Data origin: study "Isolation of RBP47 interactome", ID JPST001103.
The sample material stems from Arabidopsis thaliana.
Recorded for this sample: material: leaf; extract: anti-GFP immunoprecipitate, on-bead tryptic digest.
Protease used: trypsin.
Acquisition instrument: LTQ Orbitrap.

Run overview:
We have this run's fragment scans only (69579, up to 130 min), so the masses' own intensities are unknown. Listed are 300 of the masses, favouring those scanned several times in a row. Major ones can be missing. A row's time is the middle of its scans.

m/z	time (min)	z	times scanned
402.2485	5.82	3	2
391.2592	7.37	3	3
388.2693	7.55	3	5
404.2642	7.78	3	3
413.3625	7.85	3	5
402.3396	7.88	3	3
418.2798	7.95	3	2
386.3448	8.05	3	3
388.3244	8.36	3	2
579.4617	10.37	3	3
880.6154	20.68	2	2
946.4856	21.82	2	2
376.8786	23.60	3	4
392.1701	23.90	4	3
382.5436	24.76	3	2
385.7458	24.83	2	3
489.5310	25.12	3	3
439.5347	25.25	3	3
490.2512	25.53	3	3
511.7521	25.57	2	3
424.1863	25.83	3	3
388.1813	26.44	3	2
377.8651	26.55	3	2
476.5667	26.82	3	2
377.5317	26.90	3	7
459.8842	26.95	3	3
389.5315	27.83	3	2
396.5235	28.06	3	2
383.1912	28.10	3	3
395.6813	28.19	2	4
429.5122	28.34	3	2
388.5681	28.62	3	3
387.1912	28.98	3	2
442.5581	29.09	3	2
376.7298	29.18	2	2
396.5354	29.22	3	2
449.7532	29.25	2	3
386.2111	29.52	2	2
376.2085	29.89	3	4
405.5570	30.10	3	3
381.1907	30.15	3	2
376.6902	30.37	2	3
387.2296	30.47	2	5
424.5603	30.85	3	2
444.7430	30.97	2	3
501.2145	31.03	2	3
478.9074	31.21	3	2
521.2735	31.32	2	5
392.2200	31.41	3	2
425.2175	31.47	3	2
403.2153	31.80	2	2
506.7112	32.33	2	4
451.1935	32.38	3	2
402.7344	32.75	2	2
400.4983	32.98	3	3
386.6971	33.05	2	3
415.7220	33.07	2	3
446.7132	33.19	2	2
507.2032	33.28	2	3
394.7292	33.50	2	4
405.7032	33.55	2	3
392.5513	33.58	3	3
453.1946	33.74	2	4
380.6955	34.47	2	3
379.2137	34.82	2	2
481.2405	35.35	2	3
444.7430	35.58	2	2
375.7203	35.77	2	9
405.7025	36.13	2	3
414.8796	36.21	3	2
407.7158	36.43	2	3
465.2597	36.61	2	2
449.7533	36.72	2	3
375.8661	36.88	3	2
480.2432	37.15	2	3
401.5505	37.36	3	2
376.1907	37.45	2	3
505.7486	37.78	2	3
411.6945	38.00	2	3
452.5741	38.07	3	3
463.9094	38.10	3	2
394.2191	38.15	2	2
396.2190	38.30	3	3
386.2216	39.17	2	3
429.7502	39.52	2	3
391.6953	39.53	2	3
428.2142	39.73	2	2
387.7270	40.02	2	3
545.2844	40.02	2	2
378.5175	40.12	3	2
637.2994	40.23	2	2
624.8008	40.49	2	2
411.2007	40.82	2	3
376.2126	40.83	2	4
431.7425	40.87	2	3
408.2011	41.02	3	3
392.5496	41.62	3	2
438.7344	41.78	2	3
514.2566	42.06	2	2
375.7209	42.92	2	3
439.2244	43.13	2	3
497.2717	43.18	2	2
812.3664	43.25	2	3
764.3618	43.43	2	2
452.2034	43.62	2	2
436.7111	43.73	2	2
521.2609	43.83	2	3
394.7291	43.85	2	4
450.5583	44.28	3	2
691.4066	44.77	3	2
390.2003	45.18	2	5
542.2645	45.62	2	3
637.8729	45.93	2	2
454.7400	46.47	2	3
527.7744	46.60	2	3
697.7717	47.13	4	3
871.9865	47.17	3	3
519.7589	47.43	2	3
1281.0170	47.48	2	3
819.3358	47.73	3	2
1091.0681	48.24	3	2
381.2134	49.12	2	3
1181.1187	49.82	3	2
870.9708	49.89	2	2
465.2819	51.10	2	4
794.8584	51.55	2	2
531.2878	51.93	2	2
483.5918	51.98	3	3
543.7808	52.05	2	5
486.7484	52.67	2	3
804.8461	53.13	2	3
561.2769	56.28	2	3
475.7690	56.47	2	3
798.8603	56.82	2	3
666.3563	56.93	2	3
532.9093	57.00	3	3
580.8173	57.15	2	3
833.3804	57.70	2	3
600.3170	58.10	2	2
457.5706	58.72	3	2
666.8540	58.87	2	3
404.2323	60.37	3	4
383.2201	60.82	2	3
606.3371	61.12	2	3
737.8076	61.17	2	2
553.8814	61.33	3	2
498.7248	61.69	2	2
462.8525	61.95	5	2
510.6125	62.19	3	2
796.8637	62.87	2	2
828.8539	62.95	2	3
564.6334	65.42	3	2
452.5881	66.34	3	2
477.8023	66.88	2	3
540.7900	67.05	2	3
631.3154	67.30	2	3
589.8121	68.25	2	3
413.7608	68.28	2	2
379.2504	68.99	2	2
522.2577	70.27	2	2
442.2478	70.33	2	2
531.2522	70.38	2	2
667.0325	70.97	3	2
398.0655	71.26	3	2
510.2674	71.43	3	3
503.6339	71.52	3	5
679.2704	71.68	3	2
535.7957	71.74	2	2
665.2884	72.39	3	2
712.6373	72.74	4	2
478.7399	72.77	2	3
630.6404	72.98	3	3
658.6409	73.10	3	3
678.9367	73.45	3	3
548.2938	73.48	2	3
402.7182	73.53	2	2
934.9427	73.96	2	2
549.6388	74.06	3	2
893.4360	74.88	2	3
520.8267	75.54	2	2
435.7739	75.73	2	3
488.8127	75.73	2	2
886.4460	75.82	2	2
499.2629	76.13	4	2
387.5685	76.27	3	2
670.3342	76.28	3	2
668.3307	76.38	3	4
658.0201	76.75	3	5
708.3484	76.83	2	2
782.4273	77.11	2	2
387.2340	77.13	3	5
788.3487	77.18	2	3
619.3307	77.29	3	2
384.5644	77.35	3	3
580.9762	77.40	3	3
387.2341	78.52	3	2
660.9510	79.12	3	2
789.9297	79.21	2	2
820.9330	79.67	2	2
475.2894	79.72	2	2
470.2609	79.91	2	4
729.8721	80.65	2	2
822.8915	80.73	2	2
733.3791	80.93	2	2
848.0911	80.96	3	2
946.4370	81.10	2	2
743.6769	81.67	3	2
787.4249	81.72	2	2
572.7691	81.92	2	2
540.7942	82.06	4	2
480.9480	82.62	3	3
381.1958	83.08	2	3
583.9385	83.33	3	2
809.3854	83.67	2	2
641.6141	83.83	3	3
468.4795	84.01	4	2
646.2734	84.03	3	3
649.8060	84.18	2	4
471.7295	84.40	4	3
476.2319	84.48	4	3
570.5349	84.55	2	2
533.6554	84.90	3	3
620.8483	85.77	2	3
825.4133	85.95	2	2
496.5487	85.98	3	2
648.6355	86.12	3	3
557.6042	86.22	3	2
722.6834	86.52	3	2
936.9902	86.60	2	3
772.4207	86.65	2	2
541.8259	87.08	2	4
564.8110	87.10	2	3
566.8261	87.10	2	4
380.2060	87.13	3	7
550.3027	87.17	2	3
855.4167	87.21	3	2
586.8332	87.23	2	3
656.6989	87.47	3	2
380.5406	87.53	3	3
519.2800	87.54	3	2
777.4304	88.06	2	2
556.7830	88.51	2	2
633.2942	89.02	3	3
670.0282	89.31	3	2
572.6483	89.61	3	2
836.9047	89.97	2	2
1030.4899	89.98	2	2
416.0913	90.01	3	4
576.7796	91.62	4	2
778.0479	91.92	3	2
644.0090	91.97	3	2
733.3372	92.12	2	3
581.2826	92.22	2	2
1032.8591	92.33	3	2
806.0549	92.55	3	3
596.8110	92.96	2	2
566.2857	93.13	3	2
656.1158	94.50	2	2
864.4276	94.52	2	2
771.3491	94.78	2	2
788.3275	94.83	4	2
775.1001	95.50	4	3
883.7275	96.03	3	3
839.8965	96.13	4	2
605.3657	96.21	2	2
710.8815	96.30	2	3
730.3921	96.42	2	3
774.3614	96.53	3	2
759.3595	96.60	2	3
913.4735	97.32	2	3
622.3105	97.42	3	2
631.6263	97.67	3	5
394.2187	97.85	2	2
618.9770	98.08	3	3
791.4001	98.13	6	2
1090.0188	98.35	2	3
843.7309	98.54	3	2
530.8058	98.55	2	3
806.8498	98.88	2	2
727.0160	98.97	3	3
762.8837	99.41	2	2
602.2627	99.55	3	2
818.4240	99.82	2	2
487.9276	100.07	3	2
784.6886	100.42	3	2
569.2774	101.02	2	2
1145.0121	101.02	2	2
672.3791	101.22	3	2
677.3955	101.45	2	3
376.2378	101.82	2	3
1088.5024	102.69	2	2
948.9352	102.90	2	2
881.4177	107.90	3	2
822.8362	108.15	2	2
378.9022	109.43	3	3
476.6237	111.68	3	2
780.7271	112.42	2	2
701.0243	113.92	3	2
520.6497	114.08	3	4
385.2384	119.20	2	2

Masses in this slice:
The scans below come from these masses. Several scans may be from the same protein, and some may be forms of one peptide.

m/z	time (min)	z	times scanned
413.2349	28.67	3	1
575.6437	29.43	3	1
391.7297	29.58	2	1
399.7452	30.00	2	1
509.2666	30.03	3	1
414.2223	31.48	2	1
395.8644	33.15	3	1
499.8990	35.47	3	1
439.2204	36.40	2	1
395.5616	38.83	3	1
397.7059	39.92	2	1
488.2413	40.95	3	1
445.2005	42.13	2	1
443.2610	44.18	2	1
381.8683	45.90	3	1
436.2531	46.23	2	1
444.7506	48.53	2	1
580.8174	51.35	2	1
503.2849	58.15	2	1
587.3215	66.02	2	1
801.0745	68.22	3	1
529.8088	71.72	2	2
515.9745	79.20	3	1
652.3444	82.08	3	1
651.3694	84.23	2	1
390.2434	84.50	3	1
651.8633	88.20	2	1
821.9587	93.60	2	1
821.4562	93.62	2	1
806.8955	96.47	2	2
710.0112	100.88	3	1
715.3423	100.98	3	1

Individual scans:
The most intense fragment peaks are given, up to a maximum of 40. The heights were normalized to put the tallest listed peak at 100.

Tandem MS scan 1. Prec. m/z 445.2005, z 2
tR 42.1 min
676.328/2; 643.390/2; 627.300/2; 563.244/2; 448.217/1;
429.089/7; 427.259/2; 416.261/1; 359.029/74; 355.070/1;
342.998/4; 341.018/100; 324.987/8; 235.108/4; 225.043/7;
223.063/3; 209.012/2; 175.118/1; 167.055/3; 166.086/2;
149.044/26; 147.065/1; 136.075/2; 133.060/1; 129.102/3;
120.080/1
Ion assignments: 120.08 imm F, 129.10 y1-18, 136.08 imm Y, 235.11 a2, 627.30 y5
Peptide matches:
* DFTSYEK (weak, 60%)

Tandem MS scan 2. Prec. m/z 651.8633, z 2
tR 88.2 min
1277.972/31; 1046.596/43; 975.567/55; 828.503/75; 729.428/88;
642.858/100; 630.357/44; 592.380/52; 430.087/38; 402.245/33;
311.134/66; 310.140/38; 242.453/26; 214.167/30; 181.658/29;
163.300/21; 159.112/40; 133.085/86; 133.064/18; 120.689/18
Ion assignments: 311.13 b3-17, 402.25 y3, 630.36 y5, 642.86 prec-18^2, 729.43 y6, 828.50 y7, 975.57 y8, 1046.60 y9
Peptide matches:
* QQAFVVIN(+0.98)NLR (strong, 95%)

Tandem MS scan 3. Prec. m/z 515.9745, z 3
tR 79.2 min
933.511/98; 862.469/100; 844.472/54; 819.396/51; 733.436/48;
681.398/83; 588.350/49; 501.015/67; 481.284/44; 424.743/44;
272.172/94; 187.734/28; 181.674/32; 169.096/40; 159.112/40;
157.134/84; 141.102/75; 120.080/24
Ion assignments: 157.13 a2, 272.17 y2, 424.74 y7^2, 481.28 y8^2, 588.35 y10^2, 681.40 y12^2
Peptide matches:
* AISVTIIPPPREPR (strong, 90%)

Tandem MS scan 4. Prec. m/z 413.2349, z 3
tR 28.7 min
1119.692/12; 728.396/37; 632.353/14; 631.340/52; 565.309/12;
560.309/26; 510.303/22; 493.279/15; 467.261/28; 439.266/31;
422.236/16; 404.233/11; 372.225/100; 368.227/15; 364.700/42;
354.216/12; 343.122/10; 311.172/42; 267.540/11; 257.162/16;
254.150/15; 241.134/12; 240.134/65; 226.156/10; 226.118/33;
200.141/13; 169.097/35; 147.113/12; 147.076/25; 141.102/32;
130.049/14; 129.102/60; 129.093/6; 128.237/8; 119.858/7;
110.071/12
Ion assignments: 129.10 y1-18, 141.10 int(PA-28), 147.11 y1, 169.10 int(PA), 200.14 b2, 226.12 int(PQ), 226.16 int(KP), 240.13 int(PAA), 257.16 y2-18, 311.17 int(PAAA), 354.22 y3-18, 364.70 y7^2, 368.23 b4, 372.23 y3, 422.24 b5-17, 439.27 b5, 493.28 b6-17, 510.30 b6, 560.31 y5, 631.34 y6, 728.40 y7
Peptide matches:
* AKPAAAPASTPQK (very strong, 99%)

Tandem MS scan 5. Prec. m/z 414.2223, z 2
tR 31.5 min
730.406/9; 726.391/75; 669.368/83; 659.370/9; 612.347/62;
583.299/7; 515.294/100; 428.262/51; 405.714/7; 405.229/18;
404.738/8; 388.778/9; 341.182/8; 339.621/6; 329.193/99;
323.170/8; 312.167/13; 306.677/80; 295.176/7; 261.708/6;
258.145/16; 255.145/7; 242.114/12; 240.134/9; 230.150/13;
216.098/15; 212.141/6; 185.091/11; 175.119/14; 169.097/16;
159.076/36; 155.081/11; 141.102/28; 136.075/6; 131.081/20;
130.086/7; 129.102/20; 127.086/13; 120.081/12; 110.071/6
Ion assignments: 127.09 int(GP-28), 131.08 a2, 155.08 int(GP), 159.08 b2, 175.12 y1, 185.09 int(PS), 216.10 b3, 242.11 int(GPS), 255.15 y2-17, 306.68 y6^2, 312.17 y3-17, 329.19 y3, 341.18 int(GPSV), 428.26 y4, 515.29 y5, 612.35 y6, 669.37 y7, 726.39 y8
Peptide matches:
* TGGPSVGPR (very strong, 99%)

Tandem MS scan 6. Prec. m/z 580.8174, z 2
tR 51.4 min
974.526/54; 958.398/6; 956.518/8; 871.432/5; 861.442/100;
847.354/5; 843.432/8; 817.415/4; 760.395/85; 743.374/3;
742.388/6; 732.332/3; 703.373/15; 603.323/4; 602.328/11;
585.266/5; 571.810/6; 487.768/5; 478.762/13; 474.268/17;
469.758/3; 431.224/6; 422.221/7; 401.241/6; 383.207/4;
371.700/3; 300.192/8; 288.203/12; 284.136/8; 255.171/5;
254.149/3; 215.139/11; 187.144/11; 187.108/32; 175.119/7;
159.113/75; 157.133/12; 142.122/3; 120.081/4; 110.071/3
Ion assignments: 159.11 a2, 175.12 y1, 187.11 b2, 187.14 int(LT-28), 215.14 int(LT), 288.20 y2, 300.19 b3, 371.70 y7-18^2, 401.24 b4, 422.22 y8-18^2, 431.22 y8^2, 474.27 y4, 478.76 y9-18^2, 487.77 y9^2, 571.81 prec-18^2, 602.33 y5, 703.37 y6, 742.39 y7-18, 743.37 y7-17, 760.40 y7, 843.43 y8-18, 861.44 y8, 956.52 y9-18, 974.53 y9
Peptide matches:
* SVLTGTQGEIR (very strong, 99%)

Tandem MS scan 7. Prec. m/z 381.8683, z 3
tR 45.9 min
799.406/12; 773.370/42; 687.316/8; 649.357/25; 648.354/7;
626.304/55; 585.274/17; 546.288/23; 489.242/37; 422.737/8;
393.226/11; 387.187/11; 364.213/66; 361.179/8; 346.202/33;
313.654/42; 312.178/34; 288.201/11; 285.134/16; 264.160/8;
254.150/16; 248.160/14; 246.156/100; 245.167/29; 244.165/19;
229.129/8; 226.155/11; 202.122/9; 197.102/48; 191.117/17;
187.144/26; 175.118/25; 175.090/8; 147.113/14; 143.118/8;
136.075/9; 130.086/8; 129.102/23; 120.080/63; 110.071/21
Ion assignments: 110.07 imm H, 120.08 imm F, 129.10 a2, 175.12 y1, 229.13 y2-17, 246.16 y2, 285.13 int(FH), 313.65 y5^2, 361.18 y3, 387.19 y6^2, 489.24 y4, 626.30 y5, 773.37 y6
Peptide matches:
* VGTLFHQDAR (very strong, 99%)

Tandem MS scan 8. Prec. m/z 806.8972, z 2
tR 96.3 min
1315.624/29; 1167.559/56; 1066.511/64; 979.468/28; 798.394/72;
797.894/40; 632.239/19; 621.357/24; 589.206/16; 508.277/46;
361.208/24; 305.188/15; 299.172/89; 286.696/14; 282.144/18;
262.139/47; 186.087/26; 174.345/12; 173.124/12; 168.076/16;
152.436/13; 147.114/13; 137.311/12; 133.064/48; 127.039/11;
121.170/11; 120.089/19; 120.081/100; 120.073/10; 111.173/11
Ion assignments: 120.08 imm F, 147.11 y1, 168.08 b2-18, 186.09 b2, 262.14 y2, 282.14 b3-17, 299.17 b3, 361.21 y3, 508.28 y4, 621.36 y5, 797.89 prec-18^2, 798.39 prec-17^2, 979.47 y8, 1066.51 y9, 1167.56 y10
Peptide matches:
* QGLFTSDQDLFVDK (very strong, 99%)

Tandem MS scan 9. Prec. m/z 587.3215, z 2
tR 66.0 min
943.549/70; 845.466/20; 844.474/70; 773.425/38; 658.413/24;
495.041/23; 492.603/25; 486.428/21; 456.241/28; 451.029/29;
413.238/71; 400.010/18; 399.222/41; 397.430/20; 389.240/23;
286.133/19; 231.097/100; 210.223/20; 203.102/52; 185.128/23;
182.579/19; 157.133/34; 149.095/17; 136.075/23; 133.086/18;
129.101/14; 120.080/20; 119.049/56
Ion assignments: 129.10 y1-18, 203.10 a2, 231.10 b2, 389.24 y3, 658.41 y6, 844.47 y8, 943.55 y9
Peptide matches:
* TEVADGLVLEK (very strong, 99%)

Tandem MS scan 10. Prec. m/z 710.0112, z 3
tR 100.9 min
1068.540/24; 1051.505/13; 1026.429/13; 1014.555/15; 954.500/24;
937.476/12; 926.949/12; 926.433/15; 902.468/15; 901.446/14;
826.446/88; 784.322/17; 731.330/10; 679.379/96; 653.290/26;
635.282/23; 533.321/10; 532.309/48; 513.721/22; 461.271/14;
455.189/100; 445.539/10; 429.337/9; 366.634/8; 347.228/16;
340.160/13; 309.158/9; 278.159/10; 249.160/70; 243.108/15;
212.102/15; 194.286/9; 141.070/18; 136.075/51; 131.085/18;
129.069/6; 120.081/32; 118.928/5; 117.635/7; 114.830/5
Ion assignments: 120.08 imm F, 136.08 imm Y, 212.10 int(PN), 243.11 int(NQ), 249.16 a2, 340.16 int(PNQ), 347.23 y3, 455.19 int(PNQD), 461.27 y4, 532.31 y5, 653.29 int(PNQDPT), 679.38 y6, 731.33 b6, 826.45 y7, 926.43 y16^2, 937.48 y8-17, 954.50 y8, 1051.51 y9-17, 1068.54 y9
Peptide matches:
* LYPNQDPTMNQFFANSLK (very strong, 99%)

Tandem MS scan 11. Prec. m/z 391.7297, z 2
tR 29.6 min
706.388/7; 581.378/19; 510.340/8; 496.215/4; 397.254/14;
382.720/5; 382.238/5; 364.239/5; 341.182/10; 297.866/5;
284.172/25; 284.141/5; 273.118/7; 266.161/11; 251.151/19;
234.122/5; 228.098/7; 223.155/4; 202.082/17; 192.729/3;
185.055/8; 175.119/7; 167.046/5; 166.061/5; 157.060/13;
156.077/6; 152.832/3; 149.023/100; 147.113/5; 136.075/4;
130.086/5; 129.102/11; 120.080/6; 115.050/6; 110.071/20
Ion assignments: 110.07 imm H, 129.10 y1-18, 130.09 y1-17, 147.11 y1, 185.06 b2-17, 202.08 b2, 266.16 y2-18, 273.12 b3, 284.17 y2, 382.72 prec-18^2, 397.25 y3, 510.34 y4, 581.38 y5
Peptide matches:
* SNAILHK (very strong, 99%)

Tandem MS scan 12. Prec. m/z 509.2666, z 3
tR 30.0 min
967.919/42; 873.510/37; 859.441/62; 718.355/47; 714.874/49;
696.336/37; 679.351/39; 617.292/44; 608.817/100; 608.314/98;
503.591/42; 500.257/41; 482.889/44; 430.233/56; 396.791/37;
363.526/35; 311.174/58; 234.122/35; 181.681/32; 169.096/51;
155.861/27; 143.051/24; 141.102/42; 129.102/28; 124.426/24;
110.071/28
Ion assignments: 129.10 y1-18, 141.10 a2, 169.10 b2, 311.17 b4, 430.23 y7^2, 503.59 prec-17^3, 608.31 y11^2, 608.82 y11^2 iso1, 679.35 y13^2, 714.87 y14^2, 859.44 y7
Peptide matches:
* PAAAPASTPQKTEEK (strong, 85%)

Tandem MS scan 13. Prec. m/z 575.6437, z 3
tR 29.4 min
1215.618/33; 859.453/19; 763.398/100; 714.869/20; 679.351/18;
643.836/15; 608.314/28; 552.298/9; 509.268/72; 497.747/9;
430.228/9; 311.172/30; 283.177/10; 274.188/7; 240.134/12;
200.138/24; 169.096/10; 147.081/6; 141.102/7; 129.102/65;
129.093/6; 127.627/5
Relative to scan 12, this peptide measures about 199.13 Da heavier. The peaks in common include scan 12's y7, y7^2, y11^2, y13^2 and y14^2.
Ion assignments: 129.10 y1-18, 141.10 int(PA-28), 169.10 int(PA), 200.14 b2, 240.13 int(PAA), 311.17 int(PAAA), 430.23 y7^2, 509.27 y15^3, 608.31 y11^2, 643.84 y12^2, 679.35 y13^2, 714.87 y14^2, 763.40 y15^2, 859.45 y7, 1215.62 y11
Peptide matches:
* AKPAAAPASTPQKTEEK (strong, 90%)

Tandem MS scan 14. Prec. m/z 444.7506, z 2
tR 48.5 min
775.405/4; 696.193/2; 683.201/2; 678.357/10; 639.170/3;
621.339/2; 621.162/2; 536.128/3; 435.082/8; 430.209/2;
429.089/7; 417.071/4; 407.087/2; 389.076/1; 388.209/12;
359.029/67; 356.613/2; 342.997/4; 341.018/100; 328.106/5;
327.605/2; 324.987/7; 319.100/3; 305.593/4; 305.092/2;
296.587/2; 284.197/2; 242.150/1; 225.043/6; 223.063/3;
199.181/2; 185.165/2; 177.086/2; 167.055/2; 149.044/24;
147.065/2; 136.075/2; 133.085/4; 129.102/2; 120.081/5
Ion assignments: 120.08 imm F, 129.10 y1-18, 388.21 y8^2, 621.34 y6, 678.36 y7, 775.41 y8
Peptide matches:
* LPGGFAAQK (strong, 90%)

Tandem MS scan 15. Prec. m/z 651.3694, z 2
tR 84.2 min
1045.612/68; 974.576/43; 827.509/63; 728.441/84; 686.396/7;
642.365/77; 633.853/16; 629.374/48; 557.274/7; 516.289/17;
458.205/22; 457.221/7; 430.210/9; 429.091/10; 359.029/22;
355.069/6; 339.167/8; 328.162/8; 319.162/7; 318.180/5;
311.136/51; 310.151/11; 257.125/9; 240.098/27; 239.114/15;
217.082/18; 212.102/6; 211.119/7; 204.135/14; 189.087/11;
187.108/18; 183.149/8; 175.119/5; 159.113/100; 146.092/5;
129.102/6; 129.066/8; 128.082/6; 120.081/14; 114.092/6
Relative to scan 2, this peptide measures about 0.99 Da lighter. Shifted by that mass: scan 2's y5 to 629.37, y6 to 728.44, y7 to 827.51, y8 to 974.58, y9 to 1045.61.
Ion assignments: 120.08 imm F, 175.12 y1, 239.11 b2-18, 240.10 b2-17, 257.13 b2, 310.15 b3-18, 311.14 b3-17, 318.18 int(AFV), 328.16 b3, 457.22 b4-18, 458.21 b4-17, 516.29 y4, 557.27 b5-17, 629.37 y5, 642.37 prec-18^2, 728.44 y6, 827.51 y7, 974.58 y8, 1045.61 y9
Peptide matches:
* QQAFVVINNLR (very strong, 99%)

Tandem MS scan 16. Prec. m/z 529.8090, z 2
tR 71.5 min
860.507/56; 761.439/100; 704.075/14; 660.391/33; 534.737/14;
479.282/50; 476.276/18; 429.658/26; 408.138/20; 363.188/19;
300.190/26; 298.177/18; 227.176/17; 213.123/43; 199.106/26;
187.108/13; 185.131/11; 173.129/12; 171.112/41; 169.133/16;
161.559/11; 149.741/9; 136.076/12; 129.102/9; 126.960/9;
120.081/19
Ion assignments: 129.10 y1-18, 171.11 a2, 199.11 b2, 227.18 int(IL), 298.18 b3, 363.19 y3, 476.28 y4, 479.28 y9^2, 660.39 y6, 761.44 y7, 860.51 y8
Peptide matches:
* TPVTAILTDK (very strong, 99%)

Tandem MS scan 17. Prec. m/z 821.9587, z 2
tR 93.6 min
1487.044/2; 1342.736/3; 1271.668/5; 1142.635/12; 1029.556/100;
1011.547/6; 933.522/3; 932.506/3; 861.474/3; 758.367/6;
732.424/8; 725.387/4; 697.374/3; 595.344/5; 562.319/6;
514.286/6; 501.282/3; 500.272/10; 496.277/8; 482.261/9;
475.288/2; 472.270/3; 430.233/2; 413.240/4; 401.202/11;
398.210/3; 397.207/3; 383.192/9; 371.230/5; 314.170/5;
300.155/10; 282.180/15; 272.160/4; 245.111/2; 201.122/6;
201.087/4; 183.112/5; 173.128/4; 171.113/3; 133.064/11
Ion assignments: 201.09 int(EA), 201.12 a2, 272.16 a3, 300.16 b3, 314.17 int(EAI), 401.20 int(EASL), 482.26 b5-18, 500.27 b5, 595.34 b6-18, 1011.55 y10-18, 1029.56 y10, 1142.64 y11, 1342.74 y13
Peptide matches:
* VEASLLEQVGVGEAIK picked at isotope +1 (weak, 60%)

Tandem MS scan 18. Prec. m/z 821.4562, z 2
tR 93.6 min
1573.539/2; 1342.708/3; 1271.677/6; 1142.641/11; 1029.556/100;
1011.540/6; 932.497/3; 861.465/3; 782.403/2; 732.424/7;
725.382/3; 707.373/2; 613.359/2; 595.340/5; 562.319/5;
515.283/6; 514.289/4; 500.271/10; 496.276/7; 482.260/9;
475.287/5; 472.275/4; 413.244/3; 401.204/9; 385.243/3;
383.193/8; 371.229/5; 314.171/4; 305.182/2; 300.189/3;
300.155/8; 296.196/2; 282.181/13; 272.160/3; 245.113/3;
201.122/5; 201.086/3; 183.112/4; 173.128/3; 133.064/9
Ion assignments: 201.09 int(EA), 201.12 a2, 272.16 a3, 300.16 b3, 314.17 int(EAI), 385.24 int(ASLL), 401.20 int(EASL), 472.28 a5, 482.26 b5-18, 500.27 b5, 515.28 y10^2, 595.34 b6-18, 613.36 b6, 1011.54 y10-18, 1029.56 y10, 1142.64 y11
Peptide matches:
* VEASLLEQVGVGEAIK (weak, 60%)

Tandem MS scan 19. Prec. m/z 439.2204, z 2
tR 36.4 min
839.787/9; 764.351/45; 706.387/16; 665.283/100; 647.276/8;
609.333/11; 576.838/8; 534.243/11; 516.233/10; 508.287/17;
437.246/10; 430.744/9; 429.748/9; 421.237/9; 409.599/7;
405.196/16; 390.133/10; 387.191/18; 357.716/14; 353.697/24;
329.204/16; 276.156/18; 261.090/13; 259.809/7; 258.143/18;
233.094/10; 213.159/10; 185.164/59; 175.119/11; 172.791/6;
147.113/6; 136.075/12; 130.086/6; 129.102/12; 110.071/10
Ion assignments: 129.10 y1-18, 130.09 y1-17, 147.11 y1, 185.16 a2, 213.16 b2, 233.09 int(ME-28), 258.14 y2-18, 261.09 int(ME), 276.16 y2, 387.19 y3-18, 390.13 int(MEE), 405.20 y3, 516.23 y4-18, 534.24 y4, 647.28 y5-18, 665.28 y5, 764.35 y6
Peptide matches:
* IVMEEEK (very strong, 99%)

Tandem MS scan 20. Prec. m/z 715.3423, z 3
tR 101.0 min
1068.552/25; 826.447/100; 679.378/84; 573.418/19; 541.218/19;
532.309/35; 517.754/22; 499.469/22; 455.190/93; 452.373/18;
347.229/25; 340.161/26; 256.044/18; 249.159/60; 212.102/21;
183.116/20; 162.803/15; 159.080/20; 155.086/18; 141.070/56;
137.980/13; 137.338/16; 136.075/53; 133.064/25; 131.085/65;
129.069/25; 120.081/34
Compared with scan 10, the neutral mass is about 15.99 Da heavier. Shared peaks include scan 10's y3, y5, y6, y7 and y9.
Ion assignments: 120.08 imm F, 136.08 imm Y, 212.10 int(PN), 249.16 a2, 340.16 int(PNQ), 347.23 y3, 455.19 int(PNQD), 532.31 y5, 679.38 y6, 826.45 y7, 1068.55 y9
Peptide matches:
* LYPNQDPTM(+15.99)NQFFANSLK (strong, 90%)

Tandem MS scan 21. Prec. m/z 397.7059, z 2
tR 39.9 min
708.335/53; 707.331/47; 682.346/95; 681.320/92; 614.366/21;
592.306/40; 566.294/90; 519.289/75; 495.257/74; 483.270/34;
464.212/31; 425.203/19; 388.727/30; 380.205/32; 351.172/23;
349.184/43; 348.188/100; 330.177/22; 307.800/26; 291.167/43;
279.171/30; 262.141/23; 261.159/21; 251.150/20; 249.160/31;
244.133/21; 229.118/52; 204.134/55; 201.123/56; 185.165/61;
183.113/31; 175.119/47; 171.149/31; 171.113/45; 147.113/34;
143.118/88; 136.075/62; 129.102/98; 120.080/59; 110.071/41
Ion assignments: 120.08 imm F, 129.10 y1-18, 147.11 y1, 201.12 a2, 204.13 y2, 229.12 b2, 291.17 y3, 330.18 y4-18, 348.19 y4, 495.26 y5, 566.29 y6, 681.32 y7
Peptide matches:
* IDAFGSGK (very strong, 99%)
Probably mixed in: LVAVVDKDSSR (3+, m/z 396.89): 175.12 y1, 349.18 y3, 464.21 y4, 592.31 y5, 707.33 y6

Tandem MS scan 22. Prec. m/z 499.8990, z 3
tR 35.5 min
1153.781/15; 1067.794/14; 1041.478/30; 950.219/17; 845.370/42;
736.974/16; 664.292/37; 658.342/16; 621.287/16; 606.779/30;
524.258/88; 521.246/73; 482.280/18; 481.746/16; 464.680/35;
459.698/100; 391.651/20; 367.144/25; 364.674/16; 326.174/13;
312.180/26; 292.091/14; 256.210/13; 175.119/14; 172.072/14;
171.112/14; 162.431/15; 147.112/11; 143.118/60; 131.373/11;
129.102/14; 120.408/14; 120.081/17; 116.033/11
Ion assignments: 129.10 y1-18, 143.12 a2, 147.11 y1, 171.11 b2, 521.25 y9^2, 606.78 y11^2, 664.29 y12^2, 845.37 y7, 1041.48 y9
Peptide matches:
* AVDGNPVSHETEDK (strong, 90%)

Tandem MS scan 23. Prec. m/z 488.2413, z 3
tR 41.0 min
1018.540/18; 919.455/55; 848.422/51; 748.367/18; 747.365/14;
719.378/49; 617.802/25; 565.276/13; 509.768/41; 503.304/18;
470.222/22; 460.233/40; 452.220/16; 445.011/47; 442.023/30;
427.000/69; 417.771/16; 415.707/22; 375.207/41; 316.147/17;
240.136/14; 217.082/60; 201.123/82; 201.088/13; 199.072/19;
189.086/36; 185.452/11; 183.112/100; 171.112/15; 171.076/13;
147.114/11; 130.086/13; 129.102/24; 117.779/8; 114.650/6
Ion assignments: 129.10 y1-18, 130.09 y1-17, 147.11 y1, 171.11 int(VA), 189.09 int(SE-28), 199.07 int(SE-18), 201.09 int(AE), 201.12 a2, 217.08 int(SE), 316.15 b3, 375.21 y3, 415.71 y7-18^2, 460.23 y8^2, 503.30 y4, 509.77 y9^2, 617.80 y11^2, 719.38 y6, 848.42 y7, 919.46 y8, 1018.54 y9
Peptide matches:
* EVSEVAESEKPMK (very strong, 99%)

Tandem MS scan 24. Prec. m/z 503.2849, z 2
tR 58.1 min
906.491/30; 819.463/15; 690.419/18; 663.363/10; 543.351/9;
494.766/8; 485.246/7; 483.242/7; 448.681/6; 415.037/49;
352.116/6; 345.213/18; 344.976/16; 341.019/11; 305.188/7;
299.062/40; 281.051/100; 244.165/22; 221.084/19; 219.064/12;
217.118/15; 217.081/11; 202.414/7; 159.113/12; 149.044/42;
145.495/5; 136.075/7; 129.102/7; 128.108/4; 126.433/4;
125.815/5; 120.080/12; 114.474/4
Ion assignments: 120.08 imm F, 129.10 y1-18, 159.11 a2, 244.17 y2, 345.21 y3, 494.77 prec-17^2, 543.35 y5, 690.42 y6, 819.46 y7, 906.49 y8
Peptide matches:
* VSEFVVTPK (very strong, 99%)

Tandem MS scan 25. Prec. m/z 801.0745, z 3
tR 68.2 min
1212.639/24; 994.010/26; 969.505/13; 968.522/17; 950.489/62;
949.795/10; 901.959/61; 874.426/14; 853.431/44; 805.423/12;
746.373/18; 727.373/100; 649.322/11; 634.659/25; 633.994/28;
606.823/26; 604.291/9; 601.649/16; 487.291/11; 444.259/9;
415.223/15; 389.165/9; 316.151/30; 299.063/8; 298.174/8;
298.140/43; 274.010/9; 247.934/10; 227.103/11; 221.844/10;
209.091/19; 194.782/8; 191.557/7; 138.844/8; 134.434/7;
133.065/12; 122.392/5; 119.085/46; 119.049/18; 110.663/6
Ion assignments: 227.10 b2-18, 298.14 b3-18, 316.15 b3, 415.22 b4, 649.32 y6, 853.43 y15^2, 901.96 y16^2, 950.49 y17^2, 994.01 y18^2
Peptide matches:
* (+42.01)-TTAVSPPPPQEQQLVHASQTSR (strong, 90%)

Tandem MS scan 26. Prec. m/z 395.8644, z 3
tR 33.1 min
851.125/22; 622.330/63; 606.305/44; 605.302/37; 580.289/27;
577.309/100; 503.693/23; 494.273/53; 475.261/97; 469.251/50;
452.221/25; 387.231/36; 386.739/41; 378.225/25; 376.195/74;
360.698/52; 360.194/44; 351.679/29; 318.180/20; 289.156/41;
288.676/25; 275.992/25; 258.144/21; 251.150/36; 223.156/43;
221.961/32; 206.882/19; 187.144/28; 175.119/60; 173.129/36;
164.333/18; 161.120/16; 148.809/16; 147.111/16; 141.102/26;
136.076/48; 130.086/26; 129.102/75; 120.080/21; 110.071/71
Ion assignments: 110.07 imm H, 175.12 y1, 223.16 a2, 251.15 b2, 289.16 y2, 376.20 y3, 452.22 b4, 475.26 y4, 580.29 b5, 606.31 y5
Peptide matches:
* HISNQMVSNR (very strong, 99%)

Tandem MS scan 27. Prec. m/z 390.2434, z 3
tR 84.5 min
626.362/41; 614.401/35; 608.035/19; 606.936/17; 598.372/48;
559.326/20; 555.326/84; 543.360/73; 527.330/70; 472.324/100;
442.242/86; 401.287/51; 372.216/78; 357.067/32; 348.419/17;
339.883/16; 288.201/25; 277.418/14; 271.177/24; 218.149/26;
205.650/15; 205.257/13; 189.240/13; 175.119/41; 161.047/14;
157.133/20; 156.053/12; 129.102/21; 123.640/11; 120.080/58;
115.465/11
Ion assignments: 175.12 y1, 271.18 y2-17, 288.20 y2, 401.29 y3, 442.24 b4, 472.32 y4, 527.33 a5, 543.36 y5, 555.33 b5, 614.40 y6, 626.36 b6
Peptide matches:
* RDIGLAAAILR (very strong, 99%)

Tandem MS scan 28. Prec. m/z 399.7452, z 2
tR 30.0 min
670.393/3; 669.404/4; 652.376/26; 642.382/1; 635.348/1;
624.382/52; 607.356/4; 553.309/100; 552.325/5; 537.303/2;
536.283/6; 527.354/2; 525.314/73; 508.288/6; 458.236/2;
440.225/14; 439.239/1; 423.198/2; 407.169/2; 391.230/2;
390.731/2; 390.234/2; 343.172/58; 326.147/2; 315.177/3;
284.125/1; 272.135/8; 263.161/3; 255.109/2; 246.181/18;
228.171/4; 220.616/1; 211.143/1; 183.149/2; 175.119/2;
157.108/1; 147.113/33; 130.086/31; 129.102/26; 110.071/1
Ion assignments: 129.10 y1-18, 130.09 y1-17, 147.11 y1, 183.15 int(PI-28), 211.14 int(PI), 220.62 b4^2, 228.17 y2-18, 246.18 y2, 255.11 b2-17, 272.14 b2, 284.13 int(DAP), 315.18 a3, 326.15 b3-17, 343.17 b3, 391.23 prec-17^2, 423.20 b4-17, 440.23 b4, 525.31 a5, 527.35 y5, 536.28 b5-17, 553.31 b5, 624.38 a6, 635.35 b6-17, 642.38 y6, 652.38 b6
Peptide matches:
* RDAPIVK (very strong, 99%)

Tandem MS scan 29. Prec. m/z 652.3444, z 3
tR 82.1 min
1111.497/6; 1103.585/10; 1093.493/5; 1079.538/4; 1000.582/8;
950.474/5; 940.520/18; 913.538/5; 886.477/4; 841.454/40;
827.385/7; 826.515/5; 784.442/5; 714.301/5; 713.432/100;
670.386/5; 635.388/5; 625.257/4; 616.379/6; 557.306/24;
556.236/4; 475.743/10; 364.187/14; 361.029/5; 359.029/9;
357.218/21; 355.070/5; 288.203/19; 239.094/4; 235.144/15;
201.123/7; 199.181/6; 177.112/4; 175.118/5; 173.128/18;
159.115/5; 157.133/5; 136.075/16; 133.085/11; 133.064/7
Ion assignments: 157.13 a2, 173.13 int(SI-28), 175.12 y1, 201.12 int(SI), 288.20 y2, 357.22 y6^2, 616.38 y5, 713.43 y6, 826.52 y7, 827.39 b10, 913.54 y8, 1000.58 y9, 1111.50 b13-18
Peptide matches:
* LAGSASGPGEQSSIPNLTLR (strong, 90%)

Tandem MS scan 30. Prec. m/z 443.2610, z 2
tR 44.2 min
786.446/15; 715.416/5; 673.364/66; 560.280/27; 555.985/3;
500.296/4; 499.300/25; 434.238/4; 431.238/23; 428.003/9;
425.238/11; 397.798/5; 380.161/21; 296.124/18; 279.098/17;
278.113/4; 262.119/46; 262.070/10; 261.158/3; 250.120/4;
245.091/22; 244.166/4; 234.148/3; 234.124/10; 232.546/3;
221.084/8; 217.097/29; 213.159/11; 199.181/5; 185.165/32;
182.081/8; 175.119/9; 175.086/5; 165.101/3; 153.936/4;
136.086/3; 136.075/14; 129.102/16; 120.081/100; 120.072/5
Ion assignments: 175.12 y1, 185.17 a2, 213.16 b2, 431.24 y4, 560.28 y5, 673.36 y6, 786.45 y7
Peptide matches:
* VLLEAQGR (strong, 90%)

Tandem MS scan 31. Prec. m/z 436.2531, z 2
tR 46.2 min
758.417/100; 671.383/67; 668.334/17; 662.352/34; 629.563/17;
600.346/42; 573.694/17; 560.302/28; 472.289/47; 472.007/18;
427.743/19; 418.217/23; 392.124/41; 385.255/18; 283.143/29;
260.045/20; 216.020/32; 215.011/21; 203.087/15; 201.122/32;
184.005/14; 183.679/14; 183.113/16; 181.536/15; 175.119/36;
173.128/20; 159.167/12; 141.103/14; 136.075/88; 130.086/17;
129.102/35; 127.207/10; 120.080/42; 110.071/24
Ion assignments: 173.13 a2, 175.12 y1, 183.11 b2-18, 201.12 b2, 385.26 y3, 427.74 prec-17^2, 472.29 y4, 600.35 y5, 671.38 y6, 758.42 y7
Peptide matches:
* LSAQSPLR (very strong, 99%)

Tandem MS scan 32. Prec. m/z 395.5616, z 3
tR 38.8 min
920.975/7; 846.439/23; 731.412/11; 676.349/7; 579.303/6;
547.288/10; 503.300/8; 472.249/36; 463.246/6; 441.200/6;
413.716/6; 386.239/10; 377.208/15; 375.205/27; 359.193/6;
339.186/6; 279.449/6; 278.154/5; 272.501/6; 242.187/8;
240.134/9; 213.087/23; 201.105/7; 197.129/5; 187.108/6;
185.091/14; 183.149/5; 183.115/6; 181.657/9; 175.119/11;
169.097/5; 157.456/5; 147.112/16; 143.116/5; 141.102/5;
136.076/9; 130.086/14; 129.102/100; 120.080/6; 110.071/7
Ion assignments: 129.10 y1-18, 130.09 y1-17, 147.11 y1, 242.19 b2, 278.15 y2, 375.21 y3, 441.20 int(PDVE), 463.25 y8-18^2, 472.25 y8^2, 503.30 y4, 731.41 y6, 846.44 y7
Peptide matches:
* LKPDVEKPMK (very strong, 99%)

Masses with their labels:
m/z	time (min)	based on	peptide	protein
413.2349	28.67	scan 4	AKPAAAPASTPQK	HDT2
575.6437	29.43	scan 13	AKPAAAPASTPQKTEEK	HDT2
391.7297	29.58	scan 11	SNAILHK	P5CSA (or a close relative)
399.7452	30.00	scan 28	RDAPIVK	PER12
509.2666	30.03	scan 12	PAAAPASTPQKTEEK	HDT2
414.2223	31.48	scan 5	TGGPSVGPR	MSI5
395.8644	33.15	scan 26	HISNQMVSNR	THAL
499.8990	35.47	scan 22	AVDGNPVSHETEDK	ZFYVE26-like TPR repeats domain-containing protein (A0A5S9X165)
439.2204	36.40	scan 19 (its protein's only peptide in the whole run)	IVMEEEK	UCH1 (or a close relative) (rests on one peptide)
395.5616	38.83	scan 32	LKPDVEKPMK	Ribosomal protein L1p/L10e family (Q9LXT5)
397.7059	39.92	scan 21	IDAFGSGK	Ribosomal protein L1p/L10e family (Q9LXT5)
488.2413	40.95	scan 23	EVSEVAESEKPMK	Ribosomal protein L1p/L10e family (Q9LXT5)
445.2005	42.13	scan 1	DFTSYEK (uncertain)	FSD1, if the peptide is right
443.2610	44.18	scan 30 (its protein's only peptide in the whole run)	VLLEAQGR	AP1M2 (rests on one peptide)
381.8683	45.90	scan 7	VGTLFHQDAR	P5CSA
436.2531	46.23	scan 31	LSAQSPLR	ZFYVE26-like TPR repeats domain-containing protein (A0A5S9X165)
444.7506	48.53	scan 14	LPGGFAAQK	RPS9
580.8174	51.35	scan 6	SVLTGTQGEIR	PER12
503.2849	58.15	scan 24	VSEFVVTPK	ZFYVE26-like TPR repeats domain-containing protein (A0A5S9X165)
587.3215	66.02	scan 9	TEVADGLVLEK	P5CSA
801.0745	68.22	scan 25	(+42.01)-TTAVSPPPPQEQQLVHASQTSR	Ribosomal protein L1p/L10e family (Q9LXT5)
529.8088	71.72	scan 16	TPVTAILTDK	MSI5
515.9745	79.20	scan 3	AISVTIIPPPREPR	ZFYVE26-like TPR repeats domain-containing protein (A0A5S9X165)
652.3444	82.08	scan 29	LAGSASGPGEQSSIPNLTLR	PER12
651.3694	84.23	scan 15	QQAFVVINNLR	PER12
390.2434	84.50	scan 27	RDIGLAAAILR	PER12
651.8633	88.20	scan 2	QQAFVVIN(+0.98)NLR	PER12
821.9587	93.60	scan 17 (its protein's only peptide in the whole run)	VEASLLEQVGVGEAIK picked at isotope +1 (uncertain)	At4g38062, if the peptide is right (rests on one peptide)
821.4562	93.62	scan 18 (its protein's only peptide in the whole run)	VEASLLEQVGVGEAIK (uncertain)	At4g38062, if the peptide is right (rests on one peptide)
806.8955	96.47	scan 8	QGLFTSDQDLFVDK	PER12
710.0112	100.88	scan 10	LYPNQDPTMNQFFANSLK	PER12
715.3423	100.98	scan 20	LYPNQDPTM(+15.99)NQFFANSLK	PER12

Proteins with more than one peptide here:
- Scans 2, 6, 8, 10, 15, 20, 27, 28 and 29: 7 peptides of Peroxidase 12 (PER12, Q96520). These scans cover residues 36-42, 70-80, 97-127, 227-244, 278-291 and 322-332 of its 358 residues.
- Scans 3, 22, 24 and 31: 4 peptides of ZFYVE26-like TPR repeats domain-containing protein (C24_LOCUS8816, A0A5S9X165). These scans cover residues 536-543, 1020-1033, 1255-1263 and 1658-1671 of its 2487 residues.
- Scans 4, 12 and 13: 3 peptides of Histone deacetylase HDT2 (HDT2, Q56WH4). These scans cover residues 225-241 of its 306 residues.
- Scans 5 and 16: 2 peptides of WD-40 repeat-containing protein MSI5 (MSI5, Q9SU78). These scans cover residues 20-29 and 257-265 of its 487 residues.
- Scans 7, 9 and 11: 3 peptides of Delta-1-pyrroline-5-carboxylate synthase A (P5CSA, P54887). These scans cover residues 276-285, 390-400 and 444-450 of its 717 residues. 1 of the peptides could also come from a close relative.
- Scans 21, 23, 25 and 32: 4 peptides of Ribosomal protein L1p/L10e family (T20N10_10, Q9LXT5). These scans cover residues 2-23, 269-276, 353-365 and 372-381 of its 446 residues.